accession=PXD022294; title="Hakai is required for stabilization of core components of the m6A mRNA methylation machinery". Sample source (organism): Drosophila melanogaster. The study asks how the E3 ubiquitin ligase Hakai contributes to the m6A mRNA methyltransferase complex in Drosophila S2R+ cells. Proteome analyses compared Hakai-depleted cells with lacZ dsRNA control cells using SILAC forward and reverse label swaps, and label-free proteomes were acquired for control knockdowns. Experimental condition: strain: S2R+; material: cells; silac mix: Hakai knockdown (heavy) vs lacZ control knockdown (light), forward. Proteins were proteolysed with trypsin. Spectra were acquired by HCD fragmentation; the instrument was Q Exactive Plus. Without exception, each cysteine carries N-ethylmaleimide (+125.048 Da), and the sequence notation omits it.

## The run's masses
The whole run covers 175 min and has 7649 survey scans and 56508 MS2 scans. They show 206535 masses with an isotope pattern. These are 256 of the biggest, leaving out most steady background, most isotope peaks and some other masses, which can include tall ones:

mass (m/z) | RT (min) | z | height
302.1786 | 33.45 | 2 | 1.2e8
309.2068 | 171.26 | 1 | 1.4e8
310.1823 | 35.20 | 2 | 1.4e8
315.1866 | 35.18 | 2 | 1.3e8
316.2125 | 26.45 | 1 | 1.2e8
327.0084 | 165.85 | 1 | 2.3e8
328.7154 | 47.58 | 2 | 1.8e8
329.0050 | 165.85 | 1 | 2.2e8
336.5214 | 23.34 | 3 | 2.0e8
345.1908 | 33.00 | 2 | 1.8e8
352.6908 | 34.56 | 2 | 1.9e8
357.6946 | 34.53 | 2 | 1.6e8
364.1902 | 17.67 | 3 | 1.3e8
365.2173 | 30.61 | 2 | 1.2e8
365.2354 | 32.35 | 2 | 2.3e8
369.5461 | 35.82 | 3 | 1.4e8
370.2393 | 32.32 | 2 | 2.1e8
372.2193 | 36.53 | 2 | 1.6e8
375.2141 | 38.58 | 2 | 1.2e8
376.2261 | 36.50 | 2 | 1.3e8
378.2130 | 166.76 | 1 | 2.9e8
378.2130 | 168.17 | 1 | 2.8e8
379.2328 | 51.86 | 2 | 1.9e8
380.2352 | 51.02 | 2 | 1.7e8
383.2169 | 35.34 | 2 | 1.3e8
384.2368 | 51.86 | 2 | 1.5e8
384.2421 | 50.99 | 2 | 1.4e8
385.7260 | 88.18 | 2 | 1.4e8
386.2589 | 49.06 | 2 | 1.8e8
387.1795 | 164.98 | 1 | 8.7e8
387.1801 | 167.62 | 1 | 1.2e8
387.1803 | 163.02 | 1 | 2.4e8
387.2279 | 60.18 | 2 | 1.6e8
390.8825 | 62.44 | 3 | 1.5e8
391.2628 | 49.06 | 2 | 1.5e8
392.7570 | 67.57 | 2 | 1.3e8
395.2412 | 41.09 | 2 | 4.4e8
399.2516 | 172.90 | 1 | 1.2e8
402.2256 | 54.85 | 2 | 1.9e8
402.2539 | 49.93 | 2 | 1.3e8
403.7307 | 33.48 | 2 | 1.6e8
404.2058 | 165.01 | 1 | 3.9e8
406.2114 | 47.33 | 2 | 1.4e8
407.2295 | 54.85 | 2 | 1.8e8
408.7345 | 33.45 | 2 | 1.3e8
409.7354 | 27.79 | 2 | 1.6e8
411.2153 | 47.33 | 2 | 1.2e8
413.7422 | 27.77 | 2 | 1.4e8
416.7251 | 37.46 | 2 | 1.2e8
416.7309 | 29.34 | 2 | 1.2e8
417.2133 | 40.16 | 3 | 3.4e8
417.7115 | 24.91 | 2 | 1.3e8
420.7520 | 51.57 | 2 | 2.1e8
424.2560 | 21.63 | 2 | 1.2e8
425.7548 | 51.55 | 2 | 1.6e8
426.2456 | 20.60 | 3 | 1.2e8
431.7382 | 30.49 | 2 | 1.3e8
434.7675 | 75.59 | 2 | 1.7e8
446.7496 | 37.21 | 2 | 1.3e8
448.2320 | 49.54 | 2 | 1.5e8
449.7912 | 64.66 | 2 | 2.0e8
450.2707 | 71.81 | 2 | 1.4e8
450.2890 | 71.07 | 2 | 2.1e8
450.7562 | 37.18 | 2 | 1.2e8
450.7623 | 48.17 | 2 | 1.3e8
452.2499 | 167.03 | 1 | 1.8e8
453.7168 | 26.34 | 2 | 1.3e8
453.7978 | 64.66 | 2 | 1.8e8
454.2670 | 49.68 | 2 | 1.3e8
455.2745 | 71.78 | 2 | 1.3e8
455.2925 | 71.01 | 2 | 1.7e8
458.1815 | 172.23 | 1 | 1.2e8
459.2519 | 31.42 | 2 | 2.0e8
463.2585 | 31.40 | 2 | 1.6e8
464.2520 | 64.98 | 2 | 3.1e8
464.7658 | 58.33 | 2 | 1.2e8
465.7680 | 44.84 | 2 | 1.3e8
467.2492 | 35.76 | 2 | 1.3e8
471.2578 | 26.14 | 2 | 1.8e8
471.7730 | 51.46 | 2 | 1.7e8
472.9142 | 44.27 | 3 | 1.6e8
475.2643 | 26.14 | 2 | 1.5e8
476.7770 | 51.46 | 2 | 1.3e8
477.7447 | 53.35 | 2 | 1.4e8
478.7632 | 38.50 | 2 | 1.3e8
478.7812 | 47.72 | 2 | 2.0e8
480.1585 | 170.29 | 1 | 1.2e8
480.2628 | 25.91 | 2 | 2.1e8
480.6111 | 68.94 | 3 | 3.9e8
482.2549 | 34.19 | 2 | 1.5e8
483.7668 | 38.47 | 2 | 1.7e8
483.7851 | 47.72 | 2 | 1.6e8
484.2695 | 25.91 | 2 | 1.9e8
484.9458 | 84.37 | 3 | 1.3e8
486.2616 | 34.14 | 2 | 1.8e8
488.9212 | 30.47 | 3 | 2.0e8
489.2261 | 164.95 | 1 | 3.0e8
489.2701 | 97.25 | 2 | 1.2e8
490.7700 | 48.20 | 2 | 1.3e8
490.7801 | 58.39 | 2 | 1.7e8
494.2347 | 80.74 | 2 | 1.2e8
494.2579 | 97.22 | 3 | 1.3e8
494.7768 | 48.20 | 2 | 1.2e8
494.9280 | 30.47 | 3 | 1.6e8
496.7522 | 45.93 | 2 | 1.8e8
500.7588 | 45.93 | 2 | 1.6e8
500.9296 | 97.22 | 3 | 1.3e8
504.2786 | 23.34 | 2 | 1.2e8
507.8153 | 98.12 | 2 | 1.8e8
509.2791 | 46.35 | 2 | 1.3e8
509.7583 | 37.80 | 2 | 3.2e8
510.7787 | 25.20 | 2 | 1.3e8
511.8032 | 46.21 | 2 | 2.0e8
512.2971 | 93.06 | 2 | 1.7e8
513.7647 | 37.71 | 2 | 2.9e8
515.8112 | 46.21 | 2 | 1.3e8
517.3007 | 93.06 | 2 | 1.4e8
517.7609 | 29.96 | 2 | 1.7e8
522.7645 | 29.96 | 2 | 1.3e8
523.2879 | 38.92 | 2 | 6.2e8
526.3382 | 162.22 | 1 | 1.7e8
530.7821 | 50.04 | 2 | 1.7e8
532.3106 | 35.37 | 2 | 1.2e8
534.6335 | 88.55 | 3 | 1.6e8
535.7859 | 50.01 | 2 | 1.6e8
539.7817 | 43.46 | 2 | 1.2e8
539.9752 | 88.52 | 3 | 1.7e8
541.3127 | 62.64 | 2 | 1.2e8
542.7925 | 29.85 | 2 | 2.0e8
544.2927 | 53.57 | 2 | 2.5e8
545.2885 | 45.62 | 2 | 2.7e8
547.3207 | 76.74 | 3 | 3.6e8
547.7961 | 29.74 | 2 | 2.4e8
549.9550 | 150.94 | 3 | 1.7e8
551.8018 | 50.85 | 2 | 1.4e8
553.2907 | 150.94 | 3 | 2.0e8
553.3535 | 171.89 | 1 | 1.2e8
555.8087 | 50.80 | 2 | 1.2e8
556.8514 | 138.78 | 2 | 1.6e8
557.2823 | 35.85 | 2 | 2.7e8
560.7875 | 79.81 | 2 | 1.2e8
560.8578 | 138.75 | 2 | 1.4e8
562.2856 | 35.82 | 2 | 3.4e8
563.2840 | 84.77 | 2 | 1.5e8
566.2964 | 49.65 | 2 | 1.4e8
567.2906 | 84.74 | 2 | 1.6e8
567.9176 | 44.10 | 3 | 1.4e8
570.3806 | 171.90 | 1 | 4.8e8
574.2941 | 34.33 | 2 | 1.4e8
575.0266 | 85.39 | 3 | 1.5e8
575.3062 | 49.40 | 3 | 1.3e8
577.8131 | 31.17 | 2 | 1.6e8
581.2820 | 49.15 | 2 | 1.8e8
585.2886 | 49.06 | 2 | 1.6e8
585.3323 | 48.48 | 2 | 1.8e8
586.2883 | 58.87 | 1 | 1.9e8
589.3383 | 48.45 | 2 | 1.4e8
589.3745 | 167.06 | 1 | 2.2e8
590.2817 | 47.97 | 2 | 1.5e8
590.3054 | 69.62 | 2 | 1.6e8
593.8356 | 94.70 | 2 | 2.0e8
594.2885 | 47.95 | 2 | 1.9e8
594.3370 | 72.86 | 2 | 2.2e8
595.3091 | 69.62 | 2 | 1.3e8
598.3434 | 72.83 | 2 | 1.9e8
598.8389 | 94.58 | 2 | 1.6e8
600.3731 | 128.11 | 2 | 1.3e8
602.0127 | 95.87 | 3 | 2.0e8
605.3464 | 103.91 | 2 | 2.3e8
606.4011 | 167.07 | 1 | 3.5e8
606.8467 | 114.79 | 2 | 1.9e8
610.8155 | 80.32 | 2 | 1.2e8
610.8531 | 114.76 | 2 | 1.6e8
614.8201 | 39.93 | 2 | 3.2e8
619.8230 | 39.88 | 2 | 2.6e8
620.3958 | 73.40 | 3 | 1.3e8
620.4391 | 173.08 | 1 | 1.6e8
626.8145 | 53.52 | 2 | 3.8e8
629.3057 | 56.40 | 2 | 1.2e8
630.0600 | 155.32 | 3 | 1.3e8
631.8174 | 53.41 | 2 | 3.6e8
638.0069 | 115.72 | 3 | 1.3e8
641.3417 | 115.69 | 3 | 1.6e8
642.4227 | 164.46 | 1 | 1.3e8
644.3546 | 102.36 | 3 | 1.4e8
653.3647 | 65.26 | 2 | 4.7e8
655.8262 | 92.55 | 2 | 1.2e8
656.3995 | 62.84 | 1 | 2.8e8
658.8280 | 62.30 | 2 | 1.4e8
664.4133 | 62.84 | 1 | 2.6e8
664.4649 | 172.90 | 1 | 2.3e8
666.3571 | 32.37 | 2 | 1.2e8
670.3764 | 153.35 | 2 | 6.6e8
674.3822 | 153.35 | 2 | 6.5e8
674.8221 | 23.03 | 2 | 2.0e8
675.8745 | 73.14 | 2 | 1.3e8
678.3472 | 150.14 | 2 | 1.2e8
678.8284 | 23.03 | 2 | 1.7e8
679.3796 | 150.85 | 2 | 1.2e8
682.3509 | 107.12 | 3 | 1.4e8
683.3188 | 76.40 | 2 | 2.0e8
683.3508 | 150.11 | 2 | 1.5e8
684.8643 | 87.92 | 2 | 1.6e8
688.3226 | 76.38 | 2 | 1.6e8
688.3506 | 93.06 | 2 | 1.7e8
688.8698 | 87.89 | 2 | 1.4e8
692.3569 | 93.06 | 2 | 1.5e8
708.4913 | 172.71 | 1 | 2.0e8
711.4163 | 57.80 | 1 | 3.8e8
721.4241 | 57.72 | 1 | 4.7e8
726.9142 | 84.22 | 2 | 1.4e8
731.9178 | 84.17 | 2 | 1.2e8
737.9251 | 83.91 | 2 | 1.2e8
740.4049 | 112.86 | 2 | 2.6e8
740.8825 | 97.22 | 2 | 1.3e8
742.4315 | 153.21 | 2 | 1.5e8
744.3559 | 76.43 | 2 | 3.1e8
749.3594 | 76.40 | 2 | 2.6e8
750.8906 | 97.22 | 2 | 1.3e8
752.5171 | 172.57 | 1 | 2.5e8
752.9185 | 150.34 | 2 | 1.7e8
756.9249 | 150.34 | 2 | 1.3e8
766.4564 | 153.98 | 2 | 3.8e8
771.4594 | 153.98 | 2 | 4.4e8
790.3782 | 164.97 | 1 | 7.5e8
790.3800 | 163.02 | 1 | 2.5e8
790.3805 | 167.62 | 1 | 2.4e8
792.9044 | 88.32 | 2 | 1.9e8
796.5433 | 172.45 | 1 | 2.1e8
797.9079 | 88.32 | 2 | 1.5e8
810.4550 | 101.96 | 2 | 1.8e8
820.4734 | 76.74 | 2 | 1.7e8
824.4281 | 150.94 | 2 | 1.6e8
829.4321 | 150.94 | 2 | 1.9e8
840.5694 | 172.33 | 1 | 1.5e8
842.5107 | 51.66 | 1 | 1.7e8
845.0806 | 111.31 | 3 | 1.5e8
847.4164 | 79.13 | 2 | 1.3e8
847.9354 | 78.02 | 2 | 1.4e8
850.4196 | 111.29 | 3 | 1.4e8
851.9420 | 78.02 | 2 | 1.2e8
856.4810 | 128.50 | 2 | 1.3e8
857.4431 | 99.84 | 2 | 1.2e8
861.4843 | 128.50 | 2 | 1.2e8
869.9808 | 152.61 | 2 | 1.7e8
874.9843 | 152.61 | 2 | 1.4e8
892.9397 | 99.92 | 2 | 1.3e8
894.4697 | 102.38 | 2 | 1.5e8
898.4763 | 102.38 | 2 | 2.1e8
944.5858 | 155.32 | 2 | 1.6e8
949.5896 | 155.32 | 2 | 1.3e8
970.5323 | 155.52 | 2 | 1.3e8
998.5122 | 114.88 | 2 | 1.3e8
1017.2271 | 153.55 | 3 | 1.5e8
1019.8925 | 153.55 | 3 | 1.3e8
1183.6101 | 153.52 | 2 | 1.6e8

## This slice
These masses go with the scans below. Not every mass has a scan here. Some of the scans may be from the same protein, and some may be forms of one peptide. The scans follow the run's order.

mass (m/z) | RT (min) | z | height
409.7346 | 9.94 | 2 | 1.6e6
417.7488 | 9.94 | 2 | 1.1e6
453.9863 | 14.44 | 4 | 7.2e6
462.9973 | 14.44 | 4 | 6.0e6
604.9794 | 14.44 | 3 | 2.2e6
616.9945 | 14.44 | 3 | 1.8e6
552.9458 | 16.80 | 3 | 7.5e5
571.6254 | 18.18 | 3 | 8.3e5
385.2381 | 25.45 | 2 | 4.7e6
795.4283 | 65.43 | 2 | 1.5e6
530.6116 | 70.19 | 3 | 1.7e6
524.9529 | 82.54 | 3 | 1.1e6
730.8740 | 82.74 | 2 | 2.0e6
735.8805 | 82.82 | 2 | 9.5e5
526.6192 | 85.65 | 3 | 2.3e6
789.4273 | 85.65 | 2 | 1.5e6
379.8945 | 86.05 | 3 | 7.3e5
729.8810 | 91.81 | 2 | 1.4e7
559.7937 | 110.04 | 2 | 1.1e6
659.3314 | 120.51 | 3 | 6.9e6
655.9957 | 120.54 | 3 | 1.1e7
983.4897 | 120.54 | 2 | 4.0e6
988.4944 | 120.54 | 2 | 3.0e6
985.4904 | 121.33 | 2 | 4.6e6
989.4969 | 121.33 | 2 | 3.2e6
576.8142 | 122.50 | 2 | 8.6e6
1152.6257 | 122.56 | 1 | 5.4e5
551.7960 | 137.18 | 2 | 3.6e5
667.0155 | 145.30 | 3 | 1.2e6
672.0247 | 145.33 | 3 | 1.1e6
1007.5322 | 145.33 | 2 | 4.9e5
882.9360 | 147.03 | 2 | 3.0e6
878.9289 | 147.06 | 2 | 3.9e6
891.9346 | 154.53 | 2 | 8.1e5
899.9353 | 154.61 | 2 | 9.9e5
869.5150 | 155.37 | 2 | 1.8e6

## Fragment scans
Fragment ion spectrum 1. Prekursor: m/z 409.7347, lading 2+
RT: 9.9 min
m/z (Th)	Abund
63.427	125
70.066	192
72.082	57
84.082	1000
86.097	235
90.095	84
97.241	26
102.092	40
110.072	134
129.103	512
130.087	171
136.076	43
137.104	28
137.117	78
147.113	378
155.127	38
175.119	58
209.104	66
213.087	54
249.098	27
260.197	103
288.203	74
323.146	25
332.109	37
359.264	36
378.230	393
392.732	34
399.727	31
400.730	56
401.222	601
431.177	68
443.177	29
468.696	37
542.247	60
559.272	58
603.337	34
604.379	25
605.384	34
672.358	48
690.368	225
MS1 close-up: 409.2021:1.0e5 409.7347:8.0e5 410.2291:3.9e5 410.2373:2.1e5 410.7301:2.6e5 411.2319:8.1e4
Ion assignments:
imm(V) 72.082
imm(K-NH3) 84.082
imm(L/I) 86.097
y1-H2O 129.103
y1-NH3 130.087
y1 147.113
y2 260.197
SDE internal 332.109
y3 359.264
p-H2O²⁺ 400.730
p-NH3²⁺ 401.222
SDEV internal 431.177
b4-NH3 443.177
b5-NH3 542.247
b5 559.272
y5 603.337
b6 672.358
y6 690.368
Call: KSDEVIK - high, 99%

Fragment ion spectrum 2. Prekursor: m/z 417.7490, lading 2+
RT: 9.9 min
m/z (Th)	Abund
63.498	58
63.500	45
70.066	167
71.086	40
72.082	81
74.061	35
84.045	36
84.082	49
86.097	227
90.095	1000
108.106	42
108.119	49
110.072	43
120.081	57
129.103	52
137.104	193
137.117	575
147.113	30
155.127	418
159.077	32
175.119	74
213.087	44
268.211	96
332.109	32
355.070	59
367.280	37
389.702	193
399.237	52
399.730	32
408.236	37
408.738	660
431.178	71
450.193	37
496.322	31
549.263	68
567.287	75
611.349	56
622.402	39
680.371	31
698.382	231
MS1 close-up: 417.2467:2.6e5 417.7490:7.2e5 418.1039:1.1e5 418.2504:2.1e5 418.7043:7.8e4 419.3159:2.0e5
Ion assignments:
imm(V) 72.082
imm(E-H2O) 84.045
imm(L/I) 86.097
y1-H2O 137.117
y1 155.127
y2 268.211
SDE internal 332.109
y3 367.280
SDEV internal 431.178
y4 496.322
b5 567.287
y5 611.349
b6 680.371
y6 698.382
Call: K(+8)SDEVIK(+8) - high, 99%

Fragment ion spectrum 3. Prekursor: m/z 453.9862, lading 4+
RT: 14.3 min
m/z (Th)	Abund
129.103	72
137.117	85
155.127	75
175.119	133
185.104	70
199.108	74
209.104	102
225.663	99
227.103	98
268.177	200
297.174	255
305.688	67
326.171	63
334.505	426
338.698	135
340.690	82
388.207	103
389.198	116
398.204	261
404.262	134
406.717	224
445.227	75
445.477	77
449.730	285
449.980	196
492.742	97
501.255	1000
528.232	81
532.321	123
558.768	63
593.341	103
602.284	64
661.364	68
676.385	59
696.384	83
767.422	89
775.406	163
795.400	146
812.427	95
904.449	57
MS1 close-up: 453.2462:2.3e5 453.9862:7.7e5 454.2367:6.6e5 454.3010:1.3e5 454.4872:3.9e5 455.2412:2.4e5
Ion assignments:
y1 175.119
PE-CO internal 199.108
PE internal 227.103
b2-NH3 268.177
b5-NH3²⁺ 297.174
b5²⁺ 305.688
PLD internal 326.171
y8³⁺ 334.505
b6-NH3²⁺ 340.690
y6²⁺ 388.207
b7-NH3²⁺ 398.204
y3 404.262
b7²⁺ 406.717
p-NH3⁴⁺ 449.730
p-NH3⁴⁺ iso1 449.980
y8-NH3²⁺ 492.742
y8²⁺ 501.255
PLDSD internal 528.232
y4 532.321
y9²⁺ 558.768
b5-NH3 593.341
y10²⁺ 602.284
y5 661.364
y6 775.406
b7-NH3 795.400
b7 812.427
y7 904.449
Call: KRPLDSDPENEQTKR - high, 99%

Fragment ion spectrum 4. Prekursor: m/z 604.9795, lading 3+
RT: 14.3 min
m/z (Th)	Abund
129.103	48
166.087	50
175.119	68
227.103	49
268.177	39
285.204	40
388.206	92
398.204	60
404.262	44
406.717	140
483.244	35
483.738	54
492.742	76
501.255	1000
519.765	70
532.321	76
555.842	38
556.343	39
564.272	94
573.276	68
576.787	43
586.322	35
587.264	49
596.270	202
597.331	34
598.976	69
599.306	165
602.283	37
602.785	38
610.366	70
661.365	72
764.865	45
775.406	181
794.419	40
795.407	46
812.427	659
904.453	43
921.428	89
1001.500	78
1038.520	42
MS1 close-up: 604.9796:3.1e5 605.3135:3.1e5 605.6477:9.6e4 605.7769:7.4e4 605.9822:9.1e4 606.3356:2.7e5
The same neutral mass as scan 3, in a different charge state and at about the same time. Shared peaks include that scan's y3, y4, y5, y6, y6²⁺, y7, y8²⁺ and y10²⁺.
Ion assignments:
y1 175.119
PE internal 227.103
b2-NH3 268.177
b2 285.204
y6²⁺ 388.206
b7-NH3²⁺ 398.204
y3 404.262
b7²⁺ 406.717
y8-NH3²⁺ 492.742
y8²⁺ 501.255
b9²⁺ 519.765
y4 532.321
b10²⁺ 576.787
p-H2O³⁺ 598.976
p-NH3³⁺ 599.306
y10²⁺ 602.283
y10²⁺ iso1 602.785
b5 610.366
y5 661.365
y13²⁺ 764.865
y6 775.406
b7-H2O 794.419
b7-NH3 795.407
b7 812.427
y7 904.453
y8 1001.500
b9 1038.520
Call: KRPLDSDPENEQTKR - high, 99%

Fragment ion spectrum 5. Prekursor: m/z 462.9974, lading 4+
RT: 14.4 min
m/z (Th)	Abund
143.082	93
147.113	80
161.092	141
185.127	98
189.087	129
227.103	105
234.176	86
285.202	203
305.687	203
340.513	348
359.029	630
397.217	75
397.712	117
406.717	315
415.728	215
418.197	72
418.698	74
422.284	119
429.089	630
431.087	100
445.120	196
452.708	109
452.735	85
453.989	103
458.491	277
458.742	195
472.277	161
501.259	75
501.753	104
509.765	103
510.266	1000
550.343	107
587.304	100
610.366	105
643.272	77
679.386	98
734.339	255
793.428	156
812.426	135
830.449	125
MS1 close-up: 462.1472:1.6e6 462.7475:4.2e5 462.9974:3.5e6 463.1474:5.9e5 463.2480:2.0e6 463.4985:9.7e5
Ion assignments:
y1 185.127
PE internal 227.103
y8³⁺ 340.513
y6²⁺ 397.217
b7²⁺ 415.728
y3 422.284
y7-H2O²⁺ 452.735
p-H2O⁴⁺ 458.491
p-NH3⁴⁺ 458.742
y8-H2O²⁺ 501.259
y8-NH3²⁺ 501.753
y8²⁺ 510.266
y4 550.343
y5 679.386
y6 793.428
b7 830.449
Call: K(+8)R(+10)PLDSDPENEQTK(+8)R(+10) - fairly high, 90%

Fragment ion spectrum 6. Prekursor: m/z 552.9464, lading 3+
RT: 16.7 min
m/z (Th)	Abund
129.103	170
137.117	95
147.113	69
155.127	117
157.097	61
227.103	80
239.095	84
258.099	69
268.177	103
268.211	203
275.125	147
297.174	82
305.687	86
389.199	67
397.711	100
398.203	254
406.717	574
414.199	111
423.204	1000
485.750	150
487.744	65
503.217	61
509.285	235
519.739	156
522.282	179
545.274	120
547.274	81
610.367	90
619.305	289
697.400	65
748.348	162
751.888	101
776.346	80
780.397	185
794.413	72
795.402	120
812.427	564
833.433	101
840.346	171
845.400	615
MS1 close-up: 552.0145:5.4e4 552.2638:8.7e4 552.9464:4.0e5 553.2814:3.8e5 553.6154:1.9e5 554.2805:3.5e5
Relative to scan 3, the neutral mass is about 156.10 Da lighter. The peaks in common include that scan's b5²⁺, b7 and b7²⁺. Shifted by that mass, divided by the ion's charge: scan 3's y6 to 619.305 (y5 here), y7 to 748.348 (y6 here), y8²⁺ to 423.204 (y7²⁺ here).
Ion assignments:
y1-H2O 129.103
y1 147.113
PE internal 227.103
b2-NH3 268.177
b5-NH3²⁺ 297.174
b5²⁺ 305.687
b7-H2O²⁺ 397.711
b7-NH3²⁺ 398.203
b7²⁺ 406.717
y7-H2O²⁺ 414.199
y7²⁺ 423.204
p-NH3³⁺ 547.274
b5 610.367
y5 619.305
b6 697.400
y6 748.348
b7-H2O 794.413
b7-NH3 795.402
b7 812.427
y7 845.400
Call: KRPLDSDPENEQTK - fairly high, 90%

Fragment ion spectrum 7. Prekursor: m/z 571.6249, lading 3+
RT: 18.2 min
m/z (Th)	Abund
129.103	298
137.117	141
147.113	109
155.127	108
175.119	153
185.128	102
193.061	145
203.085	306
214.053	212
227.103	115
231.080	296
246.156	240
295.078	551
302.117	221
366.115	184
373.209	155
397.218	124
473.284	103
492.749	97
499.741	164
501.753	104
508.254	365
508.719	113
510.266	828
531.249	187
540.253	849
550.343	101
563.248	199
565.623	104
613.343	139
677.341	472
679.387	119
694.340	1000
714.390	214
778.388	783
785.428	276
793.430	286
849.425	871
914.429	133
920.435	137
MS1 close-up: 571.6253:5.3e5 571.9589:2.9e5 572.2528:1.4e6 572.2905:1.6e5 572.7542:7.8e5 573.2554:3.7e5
Compared with scan 5, the neutral mass is about 136.11 Da lighter. The peaks in common include scan 5's y1, y4, y5, y6, y6²⁺ and y8²⁺. Moved by the same mass: scan 5's b7 to 694.340 (b6 here).
Ion assignments:
y1 185.128
b2-H2O 246.156
y6²⁺ 397.218
y8-NH3²⁺ 501.753
y8²⁺ 510.266
y4 550.343
p-H2O³⁺ 565.623
y5 679.387
b6 694.340
y6 793.430
b8 920.435
Call: R(+10)PLDSDPENEQTK(+8)R(+10) - fairly high, 85%; or something else - very low, 15%

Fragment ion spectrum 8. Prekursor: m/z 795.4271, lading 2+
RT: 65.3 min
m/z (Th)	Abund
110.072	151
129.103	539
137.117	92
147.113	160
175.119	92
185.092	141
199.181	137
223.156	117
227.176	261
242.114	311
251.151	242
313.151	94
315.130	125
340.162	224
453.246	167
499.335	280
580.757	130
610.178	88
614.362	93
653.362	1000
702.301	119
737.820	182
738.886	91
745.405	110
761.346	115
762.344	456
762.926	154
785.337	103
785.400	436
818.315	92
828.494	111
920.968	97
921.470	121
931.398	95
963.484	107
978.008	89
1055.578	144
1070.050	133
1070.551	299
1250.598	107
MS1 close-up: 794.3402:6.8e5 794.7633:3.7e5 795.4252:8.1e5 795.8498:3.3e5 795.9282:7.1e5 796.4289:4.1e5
Ion assignments:
y1-H2O 129.103
y1 147.113
y4 499.335
y5 614.362
b7 761.346
b7 iso1 762.344
p-CH4SO²⁺ 762.926
y7 828.494
Call: INGM(ox)DTLTIDPVRK as its M+1 isotope - medium, 70%; or something else - very low, 30%

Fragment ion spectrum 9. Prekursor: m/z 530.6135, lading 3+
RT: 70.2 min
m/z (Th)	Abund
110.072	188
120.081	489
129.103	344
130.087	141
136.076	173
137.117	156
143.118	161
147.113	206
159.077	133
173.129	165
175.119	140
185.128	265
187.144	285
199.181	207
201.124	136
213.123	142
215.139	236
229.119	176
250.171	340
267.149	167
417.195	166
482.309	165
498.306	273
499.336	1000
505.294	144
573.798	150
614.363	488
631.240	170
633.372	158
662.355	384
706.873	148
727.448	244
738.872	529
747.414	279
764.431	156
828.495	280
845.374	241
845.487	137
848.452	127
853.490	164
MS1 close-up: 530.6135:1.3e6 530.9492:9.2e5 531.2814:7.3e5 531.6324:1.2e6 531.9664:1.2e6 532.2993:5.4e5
Ion assignments:
y1-H2O 129.103
y1-NH3 130.087
y1 147.113
TL-CO internal 187.144
a2 201.124
TL internal 215.139
b2 229.119
y4²⁺ 250.171
y4-NH3 482.309
y4 499.336
y5 614.363
b6-H2O 631.240
y13-CH4SO²⁺ 706.873
y6 727.448
y13²⁺ 738.872
y7 828.495
b8-H2O 845.374
Call: IN(deam)GM(ox)DTLTIDPVRK - high, 99%

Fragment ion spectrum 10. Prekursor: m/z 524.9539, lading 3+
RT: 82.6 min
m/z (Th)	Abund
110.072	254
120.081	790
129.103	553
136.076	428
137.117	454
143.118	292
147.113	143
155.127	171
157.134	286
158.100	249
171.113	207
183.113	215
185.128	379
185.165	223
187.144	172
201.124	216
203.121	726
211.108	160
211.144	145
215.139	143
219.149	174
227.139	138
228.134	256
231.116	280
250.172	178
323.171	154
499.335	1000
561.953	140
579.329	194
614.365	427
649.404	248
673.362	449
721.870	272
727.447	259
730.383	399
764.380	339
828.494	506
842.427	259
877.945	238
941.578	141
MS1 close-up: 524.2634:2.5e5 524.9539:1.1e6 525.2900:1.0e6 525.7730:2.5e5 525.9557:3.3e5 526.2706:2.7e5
Compared with scan 9, this peptide measures about 16.98 Da lighter. The peaks in common include that scan's y1, y4, y4²⁺, y5, y6 and y7. Moved by the same mass, divided by the ion's charge: that scan's y13²⁺ to 730.383.
Ion assignments:
y1-H2O 129.103
y1 147.113
b2-NH3 211.108
b2 228.134
y4²⁺ 250.172
y4 499.335
y10²⁺ 579.329
y5 614.365
y12²⁺ 673.362
y13-NH3²⁺ 721.870
y6 727.447
y13²⁺ 730.383
y7 828.494
y8 941.578
Call: INGMDTLTIDPVRK - high, 99%

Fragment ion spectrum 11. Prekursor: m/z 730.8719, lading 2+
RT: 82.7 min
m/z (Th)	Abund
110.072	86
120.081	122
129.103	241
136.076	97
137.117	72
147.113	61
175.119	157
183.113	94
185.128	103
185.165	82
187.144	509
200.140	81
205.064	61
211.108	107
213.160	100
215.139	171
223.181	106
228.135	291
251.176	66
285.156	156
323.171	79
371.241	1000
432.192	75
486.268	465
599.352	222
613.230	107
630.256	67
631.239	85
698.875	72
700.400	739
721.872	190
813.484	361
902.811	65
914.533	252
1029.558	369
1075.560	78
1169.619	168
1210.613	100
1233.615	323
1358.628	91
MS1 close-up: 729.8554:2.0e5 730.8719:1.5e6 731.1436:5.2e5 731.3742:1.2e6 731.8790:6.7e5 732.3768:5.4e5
Ion assignments:
y1 175.119
TL-CO internal 187.144
a2 200.140
GM(ox) internal 205.064
b2-NH3 211.108
TL internal 215.139
b2 228.135
b3 285.156
y3 371.241
b4 432.192
y4 486.268
y5 599.352
b6-H2O 630.256
b6-NH3 631.239
p-CH4SO²⁺ 698.875
y6 700.400
p-H2O²⁺ 721.872
y7 813.484
y8 914.533
y9 1029.558
y11-CH4SO 1169.619
y11 1233.615
Call: INGM(ox)DTLTIDPVR - fairly high, 90%

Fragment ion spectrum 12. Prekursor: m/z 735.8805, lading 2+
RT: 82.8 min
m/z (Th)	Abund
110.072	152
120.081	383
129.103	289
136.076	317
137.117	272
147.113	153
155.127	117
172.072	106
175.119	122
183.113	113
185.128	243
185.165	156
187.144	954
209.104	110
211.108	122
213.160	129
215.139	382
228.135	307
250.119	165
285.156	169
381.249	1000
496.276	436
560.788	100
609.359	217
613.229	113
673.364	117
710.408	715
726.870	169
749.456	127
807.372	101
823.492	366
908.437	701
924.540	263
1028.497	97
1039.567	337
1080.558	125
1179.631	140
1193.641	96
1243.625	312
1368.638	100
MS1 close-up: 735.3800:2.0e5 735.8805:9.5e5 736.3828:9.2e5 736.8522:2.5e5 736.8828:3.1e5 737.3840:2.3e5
Against scan 11, the neutral mass is about 10.02 Da heavier. Shared peaks include that scan's b2 and b3. Shifted by that mass: that scan's y3 to 381.249, y4 to 496.276, y5 to 609.359, y6 to 710.408, y7 to 823.492.
Ion assignments:
NG internal 172.072
y1 185.128
TL-CO internal 187.144
b2-NH3 211.108
TL internal 215.139
b2 228.135
b3 285.156
y3 381.249
y4 496.276
y5 609.359
y6 710.408
p-H2O²⁺ 726.870
y7 823.492
y8 924.540
y9 1039.567
y11-CH4SO 1179.631
y11 1243.625
Call: INGM(ox)DTLTIDPVR(+10) - high, 99%

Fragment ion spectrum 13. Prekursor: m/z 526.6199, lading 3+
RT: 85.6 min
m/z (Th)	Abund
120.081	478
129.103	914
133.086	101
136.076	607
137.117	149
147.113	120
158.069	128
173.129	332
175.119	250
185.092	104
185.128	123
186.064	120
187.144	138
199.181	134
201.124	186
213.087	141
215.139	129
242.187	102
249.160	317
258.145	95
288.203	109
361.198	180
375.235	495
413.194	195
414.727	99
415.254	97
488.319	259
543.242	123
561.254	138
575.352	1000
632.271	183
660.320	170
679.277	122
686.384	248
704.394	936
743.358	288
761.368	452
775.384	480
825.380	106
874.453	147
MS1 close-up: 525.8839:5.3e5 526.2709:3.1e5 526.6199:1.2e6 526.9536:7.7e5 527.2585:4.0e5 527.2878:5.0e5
Ion assignments:
a2 173.129
y1 175.119
TL-CO internal 187.144
b2 201.124
TL internal 215.139
LK internal 242.187
y2 288.203
y3 375.235
y4 488.319
y5 575.352
b6 660.320
y6-H2O 686.384
y6 704.394
b7-H2O 743.358
b7 761.368
b8 874.453
Call: SLKDTDTLESLSLR - high, 99%

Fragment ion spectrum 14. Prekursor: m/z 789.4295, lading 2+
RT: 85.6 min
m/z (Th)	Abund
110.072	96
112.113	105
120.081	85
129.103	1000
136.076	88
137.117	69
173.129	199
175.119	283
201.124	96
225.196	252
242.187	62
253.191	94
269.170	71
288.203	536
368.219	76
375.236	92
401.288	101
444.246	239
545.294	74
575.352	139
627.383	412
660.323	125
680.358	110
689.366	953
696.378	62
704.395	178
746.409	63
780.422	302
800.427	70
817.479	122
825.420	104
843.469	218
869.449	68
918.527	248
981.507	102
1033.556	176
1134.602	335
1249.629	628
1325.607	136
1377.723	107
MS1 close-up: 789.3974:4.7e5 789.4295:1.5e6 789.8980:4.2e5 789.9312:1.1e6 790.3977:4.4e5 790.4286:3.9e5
Same neutral mass as scan 13, at another charge and at about the same time. Shared peaks include that scan's b2, b6, y1, y2, y3, y5 and y6.
Ion assignments:
a2 173.129
y1 175.119
b2 201.124
LK internal 242.187
y2 288.203
y3 375.236
b4 444.246
b5 545.294
y5 575.352
b6 660.323
y12-H2O²⁺ 680.358
y12²⁺ 689.366
y6 704.395
p-H2O²⁺ 780.422
y7 817.479
y8 918.527
y9 1033.556
y10 1134.602
y11 1249.629
y12 1377.723
Call: SLKDTDTLESLSLR - fairly high, 90%

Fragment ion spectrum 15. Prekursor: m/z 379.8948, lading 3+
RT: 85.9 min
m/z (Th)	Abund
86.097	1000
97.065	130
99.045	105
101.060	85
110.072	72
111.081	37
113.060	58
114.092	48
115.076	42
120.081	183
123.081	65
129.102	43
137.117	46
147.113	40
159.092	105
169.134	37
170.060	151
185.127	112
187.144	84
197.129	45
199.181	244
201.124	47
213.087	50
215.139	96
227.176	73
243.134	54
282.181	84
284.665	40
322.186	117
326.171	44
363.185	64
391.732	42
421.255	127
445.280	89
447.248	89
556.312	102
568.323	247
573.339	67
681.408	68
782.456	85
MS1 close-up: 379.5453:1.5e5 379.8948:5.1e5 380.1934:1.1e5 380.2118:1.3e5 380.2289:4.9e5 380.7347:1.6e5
Ion assignments:
imm(L/I) 86.097
imm(H) 110.072
imm(F) 120.081
y1 185.127
TI-CO internal 187.144
TI-H2O internal 197.129
a2 199.181
TI internal 215.139
b2 227.176
LE internal 243.134
y4²⁺ 284.665
y2 322.186
y6²⁺ 391.732
y3 421.255
y7-H2O²⁺ 447.248
y4 568.323
y5 681.408
y6 782.456
Call: LLETIFVHR(+10) - high, 99%

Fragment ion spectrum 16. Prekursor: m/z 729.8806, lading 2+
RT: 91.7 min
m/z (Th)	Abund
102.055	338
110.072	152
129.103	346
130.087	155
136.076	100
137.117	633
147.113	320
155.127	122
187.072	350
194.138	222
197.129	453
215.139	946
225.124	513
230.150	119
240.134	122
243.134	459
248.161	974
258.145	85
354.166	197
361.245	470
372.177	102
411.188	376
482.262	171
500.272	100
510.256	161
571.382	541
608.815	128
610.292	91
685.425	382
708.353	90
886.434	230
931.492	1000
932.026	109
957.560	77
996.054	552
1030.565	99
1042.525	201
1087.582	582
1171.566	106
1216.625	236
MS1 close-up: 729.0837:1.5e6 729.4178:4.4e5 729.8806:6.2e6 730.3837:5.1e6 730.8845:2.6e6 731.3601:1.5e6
Ion assignments: -
Call: unassigned

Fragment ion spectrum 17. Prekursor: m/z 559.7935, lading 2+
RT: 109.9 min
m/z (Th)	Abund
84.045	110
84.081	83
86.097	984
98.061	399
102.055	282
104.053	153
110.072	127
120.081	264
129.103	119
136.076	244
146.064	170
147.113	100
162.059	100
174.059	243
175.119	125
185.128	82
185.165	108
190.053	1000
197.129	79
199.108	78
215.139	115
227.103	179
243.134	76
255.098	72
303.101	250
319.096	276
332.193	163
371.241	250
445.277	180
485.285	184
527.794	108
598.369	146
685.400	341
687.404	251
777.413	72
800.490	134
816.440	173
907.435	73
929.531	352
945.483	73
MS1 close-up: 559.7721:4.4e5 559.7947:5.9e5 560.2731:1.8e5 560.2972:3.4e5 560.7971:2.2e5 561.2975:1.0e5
Ion assignments:
imm(E-H2O) 84.045
imm(K-NH3) 84.081
imm(L/I) 86.097
imm(E) 102.055
imm(M) 104.053
y1-H2O 129.103
y1 147.113
a1 162.059
b1 190.053
EL-CO internal 215.139
EL internal 243.134
b2-CH4SO 255.098
b2 319.096
y3 332.193
y4 445.277
p-CH4SO²⁺ 527.794
y6 687.404
y7 800.490
y8 929.531
Call: (ac)-M(ox)ELEILNAK - fairly high, 90%

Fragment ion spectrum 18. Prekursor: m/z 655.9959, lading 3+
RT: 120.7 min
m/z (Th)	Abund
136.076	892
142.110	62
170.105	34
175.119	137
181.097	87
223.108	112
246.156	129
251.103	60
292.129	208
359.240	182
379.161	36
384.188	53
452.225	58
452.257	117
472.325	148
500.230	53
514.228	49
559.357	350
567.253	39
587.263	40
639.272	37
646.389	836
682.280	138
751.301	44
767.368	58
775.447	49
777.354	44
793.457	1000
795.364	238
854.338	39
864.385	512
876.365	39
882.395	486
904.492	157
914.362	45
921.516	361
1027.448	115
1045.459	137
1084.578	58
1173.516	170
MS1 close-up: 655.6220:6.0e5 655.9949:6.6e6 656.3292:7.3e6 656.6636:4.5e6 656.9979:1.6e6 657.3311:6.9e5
Ion assignments:
imm(Y) 136.076
y1 175.119
SY-CO internal 223.108
y2 246.156
SY internal 251.103
YQ internal 292.129
y3 359.240
SYQ internal 379.161
b5 452.225
y8-H2O²⁺ 452.257
y4 472.325
b10-H2O²⁺ 514.228
y5 559.357
b6 567.253
b11²⁺ 587.263
y6 646.389
b7 682.280
a8 767.368
y7-H2O 775.447
b8-H2O 777.354
y7 793.457
b8 795.364
b9-H2O 864.385
b9 882.395
y8-NH3 904.492
y8 921.516
b10-H2O 1027.448
b10 1045.459
y9 1084.578
b11 1173.516
Call: GVSHADDLSYQFSSLLAR - high, 99%

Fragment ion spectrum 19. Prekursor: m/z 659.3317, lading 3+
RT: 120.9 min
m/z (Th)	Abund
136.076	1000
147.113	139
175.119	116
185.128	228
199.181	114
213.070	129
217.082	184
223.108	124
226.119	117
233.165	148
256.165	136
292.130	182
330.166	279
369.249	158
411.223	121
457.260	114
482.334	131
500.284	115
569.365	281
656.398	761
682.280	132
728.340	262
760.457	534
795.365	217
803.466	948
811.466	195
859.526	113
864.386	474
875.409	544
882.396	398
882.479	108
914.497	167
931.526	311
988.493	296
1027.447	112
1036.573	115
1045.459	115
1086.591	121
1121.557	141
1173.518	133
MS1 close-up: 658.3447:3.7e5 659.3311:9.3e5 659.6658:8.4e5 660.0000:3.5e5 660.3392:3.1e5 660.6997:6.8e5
Compared with scan 18, this peptide measures about 10.01 Da heavier. Shared peaks include scan 18's b7, b8, b9, b10 and b11. Shifted by that mass: scan 18's y1 to 185.128, y2 to 256.165, y3 to 369.249, y4 to 482.334, y5 to 569.365.
Ion assignments:
imm(Y) 136.076
y1 185.128
b3-H2O 226.119
y2 256.165
YQ internal 292.130
y3 369.249
y8-H2O²⁺ 457.260
y4 482.334
y5 569.365
y6 656.398
b7 682.280
b8 795.365
y7 803.466
b9-H2O 864.386
b9 882.396
y8-NH3 914.497
y8 931.526
p²⁺ 988.493
b10-H2O 1027.447
b10 1045.459
b11 1173.518
Call: GVSHADDLSYQFSSLLAR(+10) - high, 99%

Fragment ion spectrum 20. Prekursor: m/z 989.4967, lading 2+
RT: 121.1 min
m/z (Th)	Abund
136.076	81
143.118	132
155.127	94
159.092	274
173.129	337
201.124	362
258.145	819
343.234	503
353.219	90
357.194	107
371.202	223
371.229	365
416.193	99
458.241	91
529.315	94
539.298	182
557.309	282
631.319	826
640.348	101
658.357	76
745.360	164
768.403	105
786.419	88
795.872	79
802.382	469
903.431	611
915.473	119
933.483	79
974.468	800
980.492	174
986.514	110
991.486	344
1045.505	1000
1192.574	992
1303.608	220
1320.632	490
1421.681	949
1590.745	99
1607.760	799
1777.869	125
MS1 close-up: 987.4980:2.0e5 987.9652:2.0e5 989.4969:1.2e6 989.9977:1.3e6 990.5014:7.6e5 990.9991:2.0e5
Ion assignments:
imm(Y) 136.076
y1 155.127
imm(W) 159.092
a2 173.129
b2 201.124
b3 258.145
a4 343.234
b4-H2O 353.219
GIW internal 357.194
y3 371.202
b4 371.229
WTQ internal 416.193
GIWT internal 458.241
a5 529.315
b5-H2O 539.298
b5 557.309
y5 631.319
b6-H2O 640.348
b6 658.357
y6 745.360
b7-H2O 768.403
b7 786.419
y14-NH3²⁺ 795.872
y7 802.382
y8 903.431
b8-H2O 915.473
b8 933.483
y9 974.468
p-H2O²⁺ 980.492
b9-H2O 986.514
y10 1045.505
y11 1192.574
y12-NH3 1303.608
y12 1320.632
y13 1421.681
y16 1777.869
Call: TVGIWTQFAATGNPYSEK(+8) - high, 99%

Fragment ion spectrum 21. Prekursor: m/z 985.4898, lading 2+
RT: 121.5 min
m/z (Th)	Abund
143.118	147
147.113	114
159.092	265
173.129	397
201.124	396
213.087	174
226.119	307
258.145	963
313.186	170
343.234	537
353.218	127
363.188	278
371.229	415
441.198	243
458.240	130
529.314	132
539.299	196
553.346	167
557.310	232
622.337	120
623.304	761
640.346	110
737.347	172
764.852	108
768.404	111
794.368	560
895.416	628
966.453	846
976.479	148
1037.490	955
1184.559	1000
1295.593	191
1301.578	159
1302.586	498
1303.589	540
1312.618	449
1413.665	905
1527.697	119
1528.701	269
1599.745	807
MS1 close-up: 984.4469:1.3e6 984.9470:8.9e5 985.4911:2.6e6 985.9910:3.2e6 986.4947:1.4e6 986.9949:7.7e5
Compared with scan 20, the neutral mass is about 8.01 Da lighter. Recurring here: scan 20's b2, b3, b4 and b5. Moved by the same mass: scan 20's y1 to 147.113, y3 to 363.188, y5 to 623.304, y6 to 737.347, y7 to 794.368.
Ion assignments:
y1 147.113
imm(W) 159.092
a2 173.129
b2 201.124
b3 258.145
a4 343.234
b4-H2O 353.218
y3 363.188
b4 371.229
GIWT internal 458.240
a5 529.314
b5-H2O 539.299
b5 557.310
y5 623.304
b6-H2O 640.346
y6 737.347
b7-H2O 768.404
y7 794.368
y8 895.416
y9 966.453
p-H2O²⁺ 976.479
y10 1037.490
y11 1184.559
y12-NH3 1295.593
y12 1312.618
y13 1413.665
y14 1599.745
Call: TVGIWTQFAATGNPYSEK - high, 99%

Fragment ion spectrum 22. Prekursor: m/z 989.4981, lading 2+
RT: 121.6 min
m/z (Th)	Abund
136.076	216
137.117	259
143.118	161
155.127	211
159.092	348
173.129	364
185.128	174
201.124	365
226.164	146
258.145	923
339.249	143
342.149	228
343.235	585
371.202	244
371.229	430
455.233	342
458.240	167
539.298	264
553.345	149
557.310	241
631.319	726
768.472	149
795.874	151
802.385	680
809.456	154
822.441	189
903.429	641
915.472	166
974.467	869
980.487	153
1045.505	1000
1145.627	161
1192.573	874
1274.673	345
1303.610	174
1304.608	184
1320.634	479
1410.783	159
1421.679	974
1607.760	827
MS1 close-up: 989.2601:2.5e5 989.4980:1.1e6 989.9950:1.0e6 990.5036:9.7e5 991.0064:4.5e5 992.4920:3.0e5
Same precursor as scan 20 and at about the same time. Recurring here: scan 20's y5, y7, y8, y9, y10, y11, y12 and y13.
Ion assignments:
imm(Y) 136.076
y1-H2O 137.117
y1 155.127
imm(W) 159.092
a2 173.129
b2 201.124
b3 258.145
a4 343.235
y3 371.202
b4 371.229
GIWT internal 458.240
b5-H2O 539.298
b5 557.310
y5 631.319
y14-NH3²⁺ 795.874
y7 802.385
y8 903.429
b8-H2O 915.472
y9 974.467
p-H2O²⁺ 980.487
y10 1045.505
y11 1192.573
y12-NH3 1303.610
y12-NH3 iso1 1304.608
y12 1320.634
y13 1421.679
Call: TVGIWTQFAATGNPYSEK(+8) - high, 99%

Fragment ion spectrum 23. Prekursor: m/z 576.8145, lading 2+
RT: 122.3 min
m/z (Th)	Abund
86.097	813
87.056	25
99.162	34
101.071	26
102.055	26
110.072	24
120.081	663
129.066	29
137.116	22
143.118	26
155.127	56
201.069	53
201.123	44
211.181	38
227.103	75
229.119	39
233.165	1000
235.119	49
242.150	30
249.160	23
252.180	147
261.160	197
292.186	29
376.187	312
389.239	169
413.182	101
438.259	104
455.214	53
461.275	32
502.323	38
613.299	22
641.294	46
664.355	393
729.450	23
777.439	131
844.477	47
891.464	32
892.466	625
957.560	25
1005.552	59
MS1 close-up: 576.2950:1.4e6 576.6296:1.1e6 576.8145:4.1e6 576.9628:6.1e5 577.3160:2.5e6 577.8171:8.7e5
Ion assignments:
imm(L/I) 86.097
imm(E) 102.055
imm(F) 120.081
y1-H2O 137.116
y1 155.127
ID-CO internal 201.123
PE internal 227.103
ID internal 229.119
a2 233.165
y2 252.180
b2 261.160
b3 376.187
PEW internal 413.182
y3 438.259
DLPE internal 455.214
y5 664.355
y6 777.439
y7 892.466
y8 1005.552
Call: FIDLPEWPK(+8) - high, 99%

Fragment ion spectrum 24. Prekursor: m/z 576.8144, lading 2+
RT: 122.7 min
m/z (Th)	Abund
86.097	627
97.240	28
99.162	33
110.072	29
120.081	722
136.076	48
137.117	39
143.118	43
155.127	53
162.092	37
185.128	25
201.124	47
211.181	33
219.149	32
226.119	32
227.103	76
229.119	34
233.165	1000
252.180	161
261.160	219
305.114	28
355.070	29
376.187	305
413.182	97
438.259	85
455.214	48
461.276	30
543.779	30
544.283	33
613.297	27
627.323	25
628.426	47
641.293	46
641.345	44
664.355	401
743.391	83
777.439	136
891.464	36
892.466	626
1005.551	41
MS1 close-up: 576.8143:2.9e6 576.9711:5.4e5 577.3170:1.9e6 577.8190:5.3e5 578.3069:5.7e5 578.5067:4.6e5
Same precursor as scan 23 and at about the same time. Recurring here: scan 23's b3, y1, y2, y3, y5, y6, y7 and y8.
Ion assignments:
imm(L/I) 86.097
imm(F) 120.081
y1-H2O 137.117
y1 155.127
ID-CO internal 201.124
PE internal 227.103
ID internal 229.119
a2 233.165
y2 252.180
b2 261.160
b3 376.187
PEW internal 413.182
y3 438.259
DLPE internal 455.214
y5 664.355
y6 777.439
y7 892.466
y8 1005.551
Call: FIDLPEWPK(+8) - high, 99%

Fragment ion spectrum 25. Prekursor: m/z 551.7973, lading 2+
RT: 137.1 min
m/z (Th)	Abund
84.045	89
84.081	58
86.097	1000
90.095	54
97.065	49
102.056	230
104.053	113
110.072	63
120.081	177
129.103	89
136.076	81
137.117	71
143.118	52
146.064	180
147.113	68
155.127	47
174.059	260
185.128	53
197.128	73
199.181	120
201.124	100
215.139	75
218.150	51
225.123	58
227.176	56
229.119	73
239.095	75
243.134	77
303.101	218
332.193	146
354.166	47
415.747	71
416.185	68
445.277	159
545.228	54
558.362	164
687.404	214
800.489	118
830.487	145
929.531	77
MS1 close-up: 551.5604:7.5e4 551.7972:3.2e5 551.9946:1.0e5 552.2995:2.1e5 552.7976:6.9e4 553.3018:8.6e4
Compared with scan 17, the neutral mass is about 15.99 Da lighter. Shared peaks include that scan's y1, y3, y4, y6, y7 and y8. Moved by the same mass: that scan's b1 to 174.059, b2 to 303.101.
Ion assignments:
imm(E-H2O) 84.045
imm(K-NH3) 84.081
imm(L/I) 86.097
imm(E) 102.056
imm(M) 104.053
y1-H2O 129.103
a1 146.064
y1 147.113
b1 174.059
IL-CO internal 199.181
y2-NH3 201.124
EL-CO internal 215.139
y2 218.150
EL-H2O internal 225.123
IL internal 227.176
EL internal 243.134
b2 303.101
y3 332.193
b3 416.185
y4 445.277
b4 545.228
y5 558.362
y6 687.404
y7 800.489
y8 929.531
Call: (+26)-M(ox)ELEILNAK - fairly high, 90%

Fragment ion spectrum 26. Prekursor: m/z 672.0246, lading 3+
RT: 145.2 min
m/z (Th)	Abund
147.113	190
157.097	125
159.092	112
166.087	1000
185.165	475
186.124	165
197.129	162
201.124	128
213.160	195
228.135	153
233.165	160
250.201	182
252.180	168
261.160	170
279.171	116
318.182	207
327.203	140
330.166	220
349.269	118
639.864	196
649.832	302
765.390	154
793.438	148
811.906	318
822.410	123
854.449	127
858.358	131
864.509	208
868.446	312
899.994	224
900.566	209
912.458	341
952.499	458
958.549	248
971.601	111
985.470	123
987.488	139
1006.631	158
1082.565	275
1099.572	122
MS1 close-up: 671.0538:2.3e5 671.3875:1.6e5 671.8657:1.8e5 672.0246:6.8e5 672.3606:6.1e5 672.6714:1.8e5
Ion assignments:
imm(W) 159.092
y1 166.087
b2 250.201
y2-H2O 261.160
y2 279.171
ESL internal 330.166
b3 349.269
b13²⁺ 811.906
y7-H2O 854.449
b7 864.509
b14²⁺ 868.446
y8 987.488
Call: LK(+8)VWESLYDDNK(+8)DLLF - fairly high, 90%

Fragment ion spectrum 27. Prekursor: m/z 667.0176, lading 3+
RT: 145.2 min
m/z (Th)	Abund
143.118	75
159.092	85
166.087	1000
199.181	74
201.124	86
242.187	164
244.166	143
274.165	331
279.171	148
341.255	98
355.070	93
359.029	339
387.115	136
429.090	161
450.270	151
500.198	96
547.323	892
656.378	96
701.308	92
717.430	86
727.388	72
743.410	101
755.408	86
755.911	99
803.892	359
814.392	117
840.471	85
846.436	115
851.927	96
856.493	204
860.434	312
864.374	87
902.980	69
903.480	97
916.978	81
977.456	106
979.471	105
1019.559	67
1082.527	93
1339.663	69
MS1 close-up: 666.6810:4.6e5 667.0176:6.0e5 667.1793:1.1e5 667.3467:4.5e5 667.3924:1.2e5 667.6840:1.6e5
Ion assignments:
imm(W) 159.092
y1 166.087
SL internal 201.124
b2 242.187
y2 279.171
b3 341.255
b5 656.378
b6 743.410
b13²⁺ 803.892
y7-H2O 846.436
b14-NH3²⁺ 851.927
b7 856.493
b14²⁺ 860.434
b15²⁺ 916.978
y8 979.471
b8 1019.559
Call: LKVWESLYDDNKDLLF as its M+1 isotope - high, 99%

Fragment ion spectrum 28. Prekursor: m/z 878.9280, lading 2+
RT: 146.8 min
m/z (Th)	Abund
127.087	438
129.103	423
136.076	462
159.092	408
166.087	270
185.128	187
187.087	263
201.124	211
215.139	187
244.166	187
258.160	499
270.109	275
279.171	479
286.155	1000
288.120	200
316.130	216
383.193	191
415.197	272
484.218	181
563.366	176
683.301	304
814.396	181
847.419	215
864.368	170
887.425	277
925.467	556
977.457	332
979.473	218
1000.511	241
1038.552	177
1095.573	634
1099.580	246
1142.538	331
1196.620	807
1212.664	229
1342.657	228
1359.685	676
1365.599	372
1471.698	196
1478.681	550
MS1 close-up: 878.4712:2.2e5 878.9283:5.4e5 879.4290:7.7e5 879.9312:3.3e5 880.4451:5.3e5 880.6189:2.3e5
Relative to scan 26, this peptide measures about 257.21 Da lighter. Shared peaks include scan 26's y1 and y2. Shifted by that mass, divided by the ion's charge: scan 26's b13²⁺ to 683.301 (b11²⁺ here).
Ion assignments:
imm(Y) 136.076
imm(W) 159.092
y1 166.087
SL internal 201.124
a2 258.160
y2 279.171
b2 286.155
WE internal 316.130
b3 415.197
b4-H2O 484.218
b11²⁺ 683.301
y7-NH3 847.419
y8 979.473
y9 1142.538
y11 1342.657
b11 1365.599
y12 1471.698
b12 1478.681
Call: VWESLYDDNKDLLF - high, 99%

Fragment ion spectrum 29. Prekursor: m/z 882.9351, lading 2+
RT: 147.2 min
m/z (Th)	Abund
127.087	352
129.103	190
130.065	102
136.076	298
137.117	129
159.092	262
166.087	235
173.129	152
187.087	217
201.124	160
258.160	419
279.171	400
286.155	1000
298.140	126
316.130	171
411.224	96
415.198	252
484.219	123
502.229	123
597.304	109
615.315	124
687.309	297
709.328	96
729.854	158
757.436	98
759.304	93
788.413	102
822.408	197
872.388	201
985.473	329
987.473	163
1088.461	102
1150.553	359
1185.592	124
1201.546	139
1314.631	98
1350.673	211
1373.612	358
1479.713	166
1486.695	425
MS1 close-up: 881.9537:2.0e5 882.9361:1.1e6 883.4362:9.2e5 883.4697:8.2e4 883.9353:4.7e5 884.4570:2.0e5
Against scan 28, this peptide measures about 8.01 Da heavier. Shared peaks include that scan's b2, b3, y1 and y2. Moved by the same mass, divided by the ion's charge: scan 28's b11 to 1373.612, b11²⁺ to 687.309, b12 to 1486.695, y9 to 1150.553, y11 to 1350.673.
Ion assignments:
imm(Y) 136.076
imm(W) 159.092
y1 166.087
SL-CO internal 173.129
SL internal 201.124
a2 258.160
y2 279.171
b2 286.155
WE internal 316.130
b3 415.198
b4-H2O 484.219
b4 502.229
b5-H2O 597.304
b5 615.315
b11²⁺ 687.309
y6 757.436
y9 1150.553
y11 1350.673
b11 1373.612
y12 1479.713
b12 1486.695
Call: VWESLYDDNK(+8)DLLF - high, 99%

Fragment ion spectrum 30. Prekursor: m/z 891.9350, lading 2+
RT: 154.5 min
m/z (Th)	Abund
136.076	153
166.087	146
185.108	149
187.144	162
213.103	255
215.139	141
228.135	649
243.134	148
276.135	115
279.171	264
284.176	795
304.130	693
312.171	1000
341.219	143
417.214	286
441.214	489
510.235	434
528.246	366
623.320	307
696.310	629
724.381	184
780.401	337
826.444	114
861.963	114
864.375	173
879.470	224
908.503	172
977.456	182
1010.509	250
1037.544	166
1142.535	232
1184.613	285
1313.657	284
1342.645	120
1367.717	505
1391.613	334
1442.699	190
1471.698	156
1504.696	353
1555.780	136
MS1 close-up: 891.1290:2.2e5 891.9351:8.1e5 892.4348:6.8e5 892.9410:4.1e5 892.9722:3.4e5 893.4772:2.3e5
Compared with scan 28, the neutral mass is about 26.01 Da heavier. Recurring here: that scan's y1, y2, y9, y11 and y12. Shifted by that mass, divided by the ion's charge: that scan's b2 to 312.171, b3 to 441.214, b11 to 1391.613, b11²⁺ to 696.310, b12 to 1504.696.
Ion assignments:
imm(Y) 136.076
y1 166.087
y2 279.171
a2 284.176
b2 312.171
b3 441.214
b4-H2O 510.235
b4 528.246
b5-H2O 623.320
b11²⁺ 696.310
y9 1142.535
y11 1342.645
b11 1391.613
y12 1471.698
b12 1504.696
Call: (+26)-VWESLYDDNKDLLF - fairly high, 85%; or something else - very low, 15%

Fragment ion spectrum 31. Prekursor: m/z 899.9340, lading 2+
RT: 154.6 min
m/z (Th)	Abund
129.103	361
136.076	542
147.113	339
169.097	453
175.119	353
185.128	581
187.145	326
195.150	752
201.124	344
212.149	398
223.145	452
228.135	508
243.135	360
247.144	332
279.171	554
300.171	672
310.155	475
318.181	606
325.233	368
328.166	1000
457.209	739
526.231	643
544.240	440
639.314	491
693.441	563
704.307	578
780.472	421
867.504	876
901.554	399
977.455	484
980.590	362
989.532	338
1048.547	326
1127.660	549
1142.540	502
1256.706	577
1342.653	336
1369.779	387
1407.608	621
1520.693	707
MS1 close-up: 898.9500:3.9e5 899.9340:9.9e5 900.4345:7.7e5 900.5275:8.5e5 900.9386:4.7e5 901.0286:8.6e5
Ion assignments:
imm(Y) 136.076
SL internal 201.124
y2 279.171
a2 300.171
b2-H2O 310.155
b2 328.166
b3 457.209
b4-H2O 526.231
b4 544.240
b5-H2O 639.314
b11²⁺ 704.307
y9 1142.540
y11 1342.653
b11 1407.608
b12 1520.693
Call: (ac)-VWESLYDDNKDLLF - low, 40%; or something else - low, 60%

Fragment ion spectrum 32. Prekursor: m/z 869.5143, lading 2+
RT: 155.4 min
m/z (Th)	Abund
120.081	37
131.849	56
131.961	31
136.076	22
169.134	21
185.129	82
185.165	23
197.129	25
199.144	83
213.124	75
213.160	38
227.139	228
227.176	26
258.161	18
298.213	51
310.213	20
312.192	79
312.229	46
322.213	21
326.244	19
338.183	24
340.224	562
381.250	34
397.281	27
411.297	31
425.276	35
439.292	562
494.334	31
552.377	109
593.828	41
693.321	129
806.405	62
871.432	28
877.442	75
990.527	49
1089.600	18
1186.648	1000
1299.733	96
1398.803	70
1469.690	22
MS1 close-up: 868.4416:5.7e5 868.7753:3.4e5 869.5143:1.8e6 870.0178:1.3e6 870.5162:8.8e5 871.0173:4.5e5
Ion assignments: -
Call: unassigned

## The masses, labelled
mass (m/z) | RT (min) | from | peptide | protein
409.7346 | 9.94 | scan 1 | KSDEVIK | alpha-Est7
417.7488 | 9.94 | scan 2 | K(+8)SDEVIK(+8) | alpha-Est7
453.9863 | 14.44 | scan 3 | KRPLDSDPENEQTKR | ps-RK
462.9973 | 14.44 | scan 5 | K(+8)R(+10)PLDSDPENEQTK(+8)R(+10) | ps-RK
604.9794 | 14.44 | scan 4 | KRPLDSDPENEQTKR | ps-RK
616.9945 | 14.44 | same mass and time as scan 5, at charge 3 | K(+8)R(+10)PLDSDPENEQTK(+8)R(+10) | ps-RK
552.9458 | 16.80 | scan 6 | KRPLDSDPENEQTK | ps-RK
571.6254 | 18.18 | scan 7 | R(+10)PLDSDPENEQTK(+8)R(+10) | ps-RK
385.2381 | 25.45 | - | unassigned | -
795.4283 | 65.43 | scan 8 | INGM(ox)DTLTIDPVRK as its M+1 isotope (uncertain) | alpha-Est7, if the peptide is right
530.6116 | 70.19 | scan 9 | IN(deam)GM(ox)DTLTIDPVRK | alpha-Est7
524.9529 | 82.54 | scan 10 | INGMDTLTIDPVRK | alpha-Est7
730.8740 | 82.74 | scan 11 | INGM(ox)DTLTIDPVR | alpha-Est7
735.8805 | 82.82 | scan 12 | INGM(ox)DTLTIDPVR(+10) | alpha-Est7
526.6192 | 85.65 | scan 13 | SLKDTDTLESLSLR | Sc2-RA
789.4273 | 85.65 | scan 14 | SLKDTDTLESLSLR | Sc2-RA
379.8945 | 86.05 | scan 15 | LLETIFVHR(+10) | Sc2-RA
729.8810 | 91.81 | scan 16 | unassigned | -
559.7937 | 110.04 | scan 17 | (ac)-M(ox)ELEILNAK | Sc2-RA
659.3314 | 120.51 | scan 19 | GVSHADDLSYQFSSLLAR(+10) | alpha-Est7
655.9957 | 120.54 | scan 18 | GVSHADDLSYQFSSLLAR | alpha-Est7
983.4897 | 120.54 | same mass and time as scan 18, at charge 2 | GVSHADDLSYQFSSLLAR | alpha-Est7
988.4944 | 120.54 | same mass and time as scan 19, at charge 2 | GVSHADDLSYQFSSLLAR(+10) | alpha-Est7
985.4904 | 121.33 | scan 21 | TVGIWTQFAATGNPYSEK | alpha-Est7
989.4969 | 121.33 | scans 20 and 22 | TVGIWTQFAATGNPYSEK(+8) | alpha-Est7
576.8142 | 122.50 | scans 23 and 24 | FIDLPEWPK(+8) | alpha-Est7
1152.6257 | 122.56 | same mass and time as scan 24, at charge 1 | FIDLPEWPK(+8) | alpha-Est7
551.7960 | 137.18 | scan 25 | (+26)-M(ox)ELEILNAK | Sc2-RA
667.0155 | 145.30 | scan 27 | LKVWESLYDDNKDLLF as its M+1 isotope | alpha-Est7
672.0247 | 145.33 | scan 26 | LK(+8)VWESLYDDNK(+8)DLLF | alpha-Est7
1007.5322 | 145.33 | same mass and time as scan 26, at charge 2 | LK(+8)VWESLYDDNK(+8)DLLF | alpha-Est7
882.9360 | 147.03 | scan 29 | VWESLYDDNK(+8)DLLF | alpha-Est7
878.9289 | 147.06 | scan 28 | VWESLYDDNKDLLF | alpha-Est7
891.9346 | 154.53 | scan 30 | (+26)-VWESLYDDNKDLLF | alpha-Est7
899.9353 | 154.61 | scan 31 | (ac)-VWESLYDDNKDLLF (only a guess) | alpha-Est7, if the peptide is right
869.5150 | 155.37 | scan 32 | unassigned | -

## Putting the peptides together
- Scans 1, 2, 9, 10, 11, 12, 18, 19, 20, 21, 22, 23, 24, 26, 27, 28, 29 and 30: 8 peptides of Carboxylic ester hydrolase (alpha-Est7, Q9VIB5). These scans cover residues 469-486, 501-538 and 548-572 of its 572 residues. Scans 8 and 31 may belong here too.
- Scans 3, 4, 5, 6 and 7: 3 peptides of RE53605p1 (ps-RK, A0A023UKB8). These scans cover residues 20-34 of its 550 residues.
- Scans 13, 14, 15, 17 and 25: 3 peptides of very-long-chain enoyl-CoA reductase (Sc2-RA, B6IDR5). These scans cover residues 5-13, 60-73 and 142-150 of its 306 residues.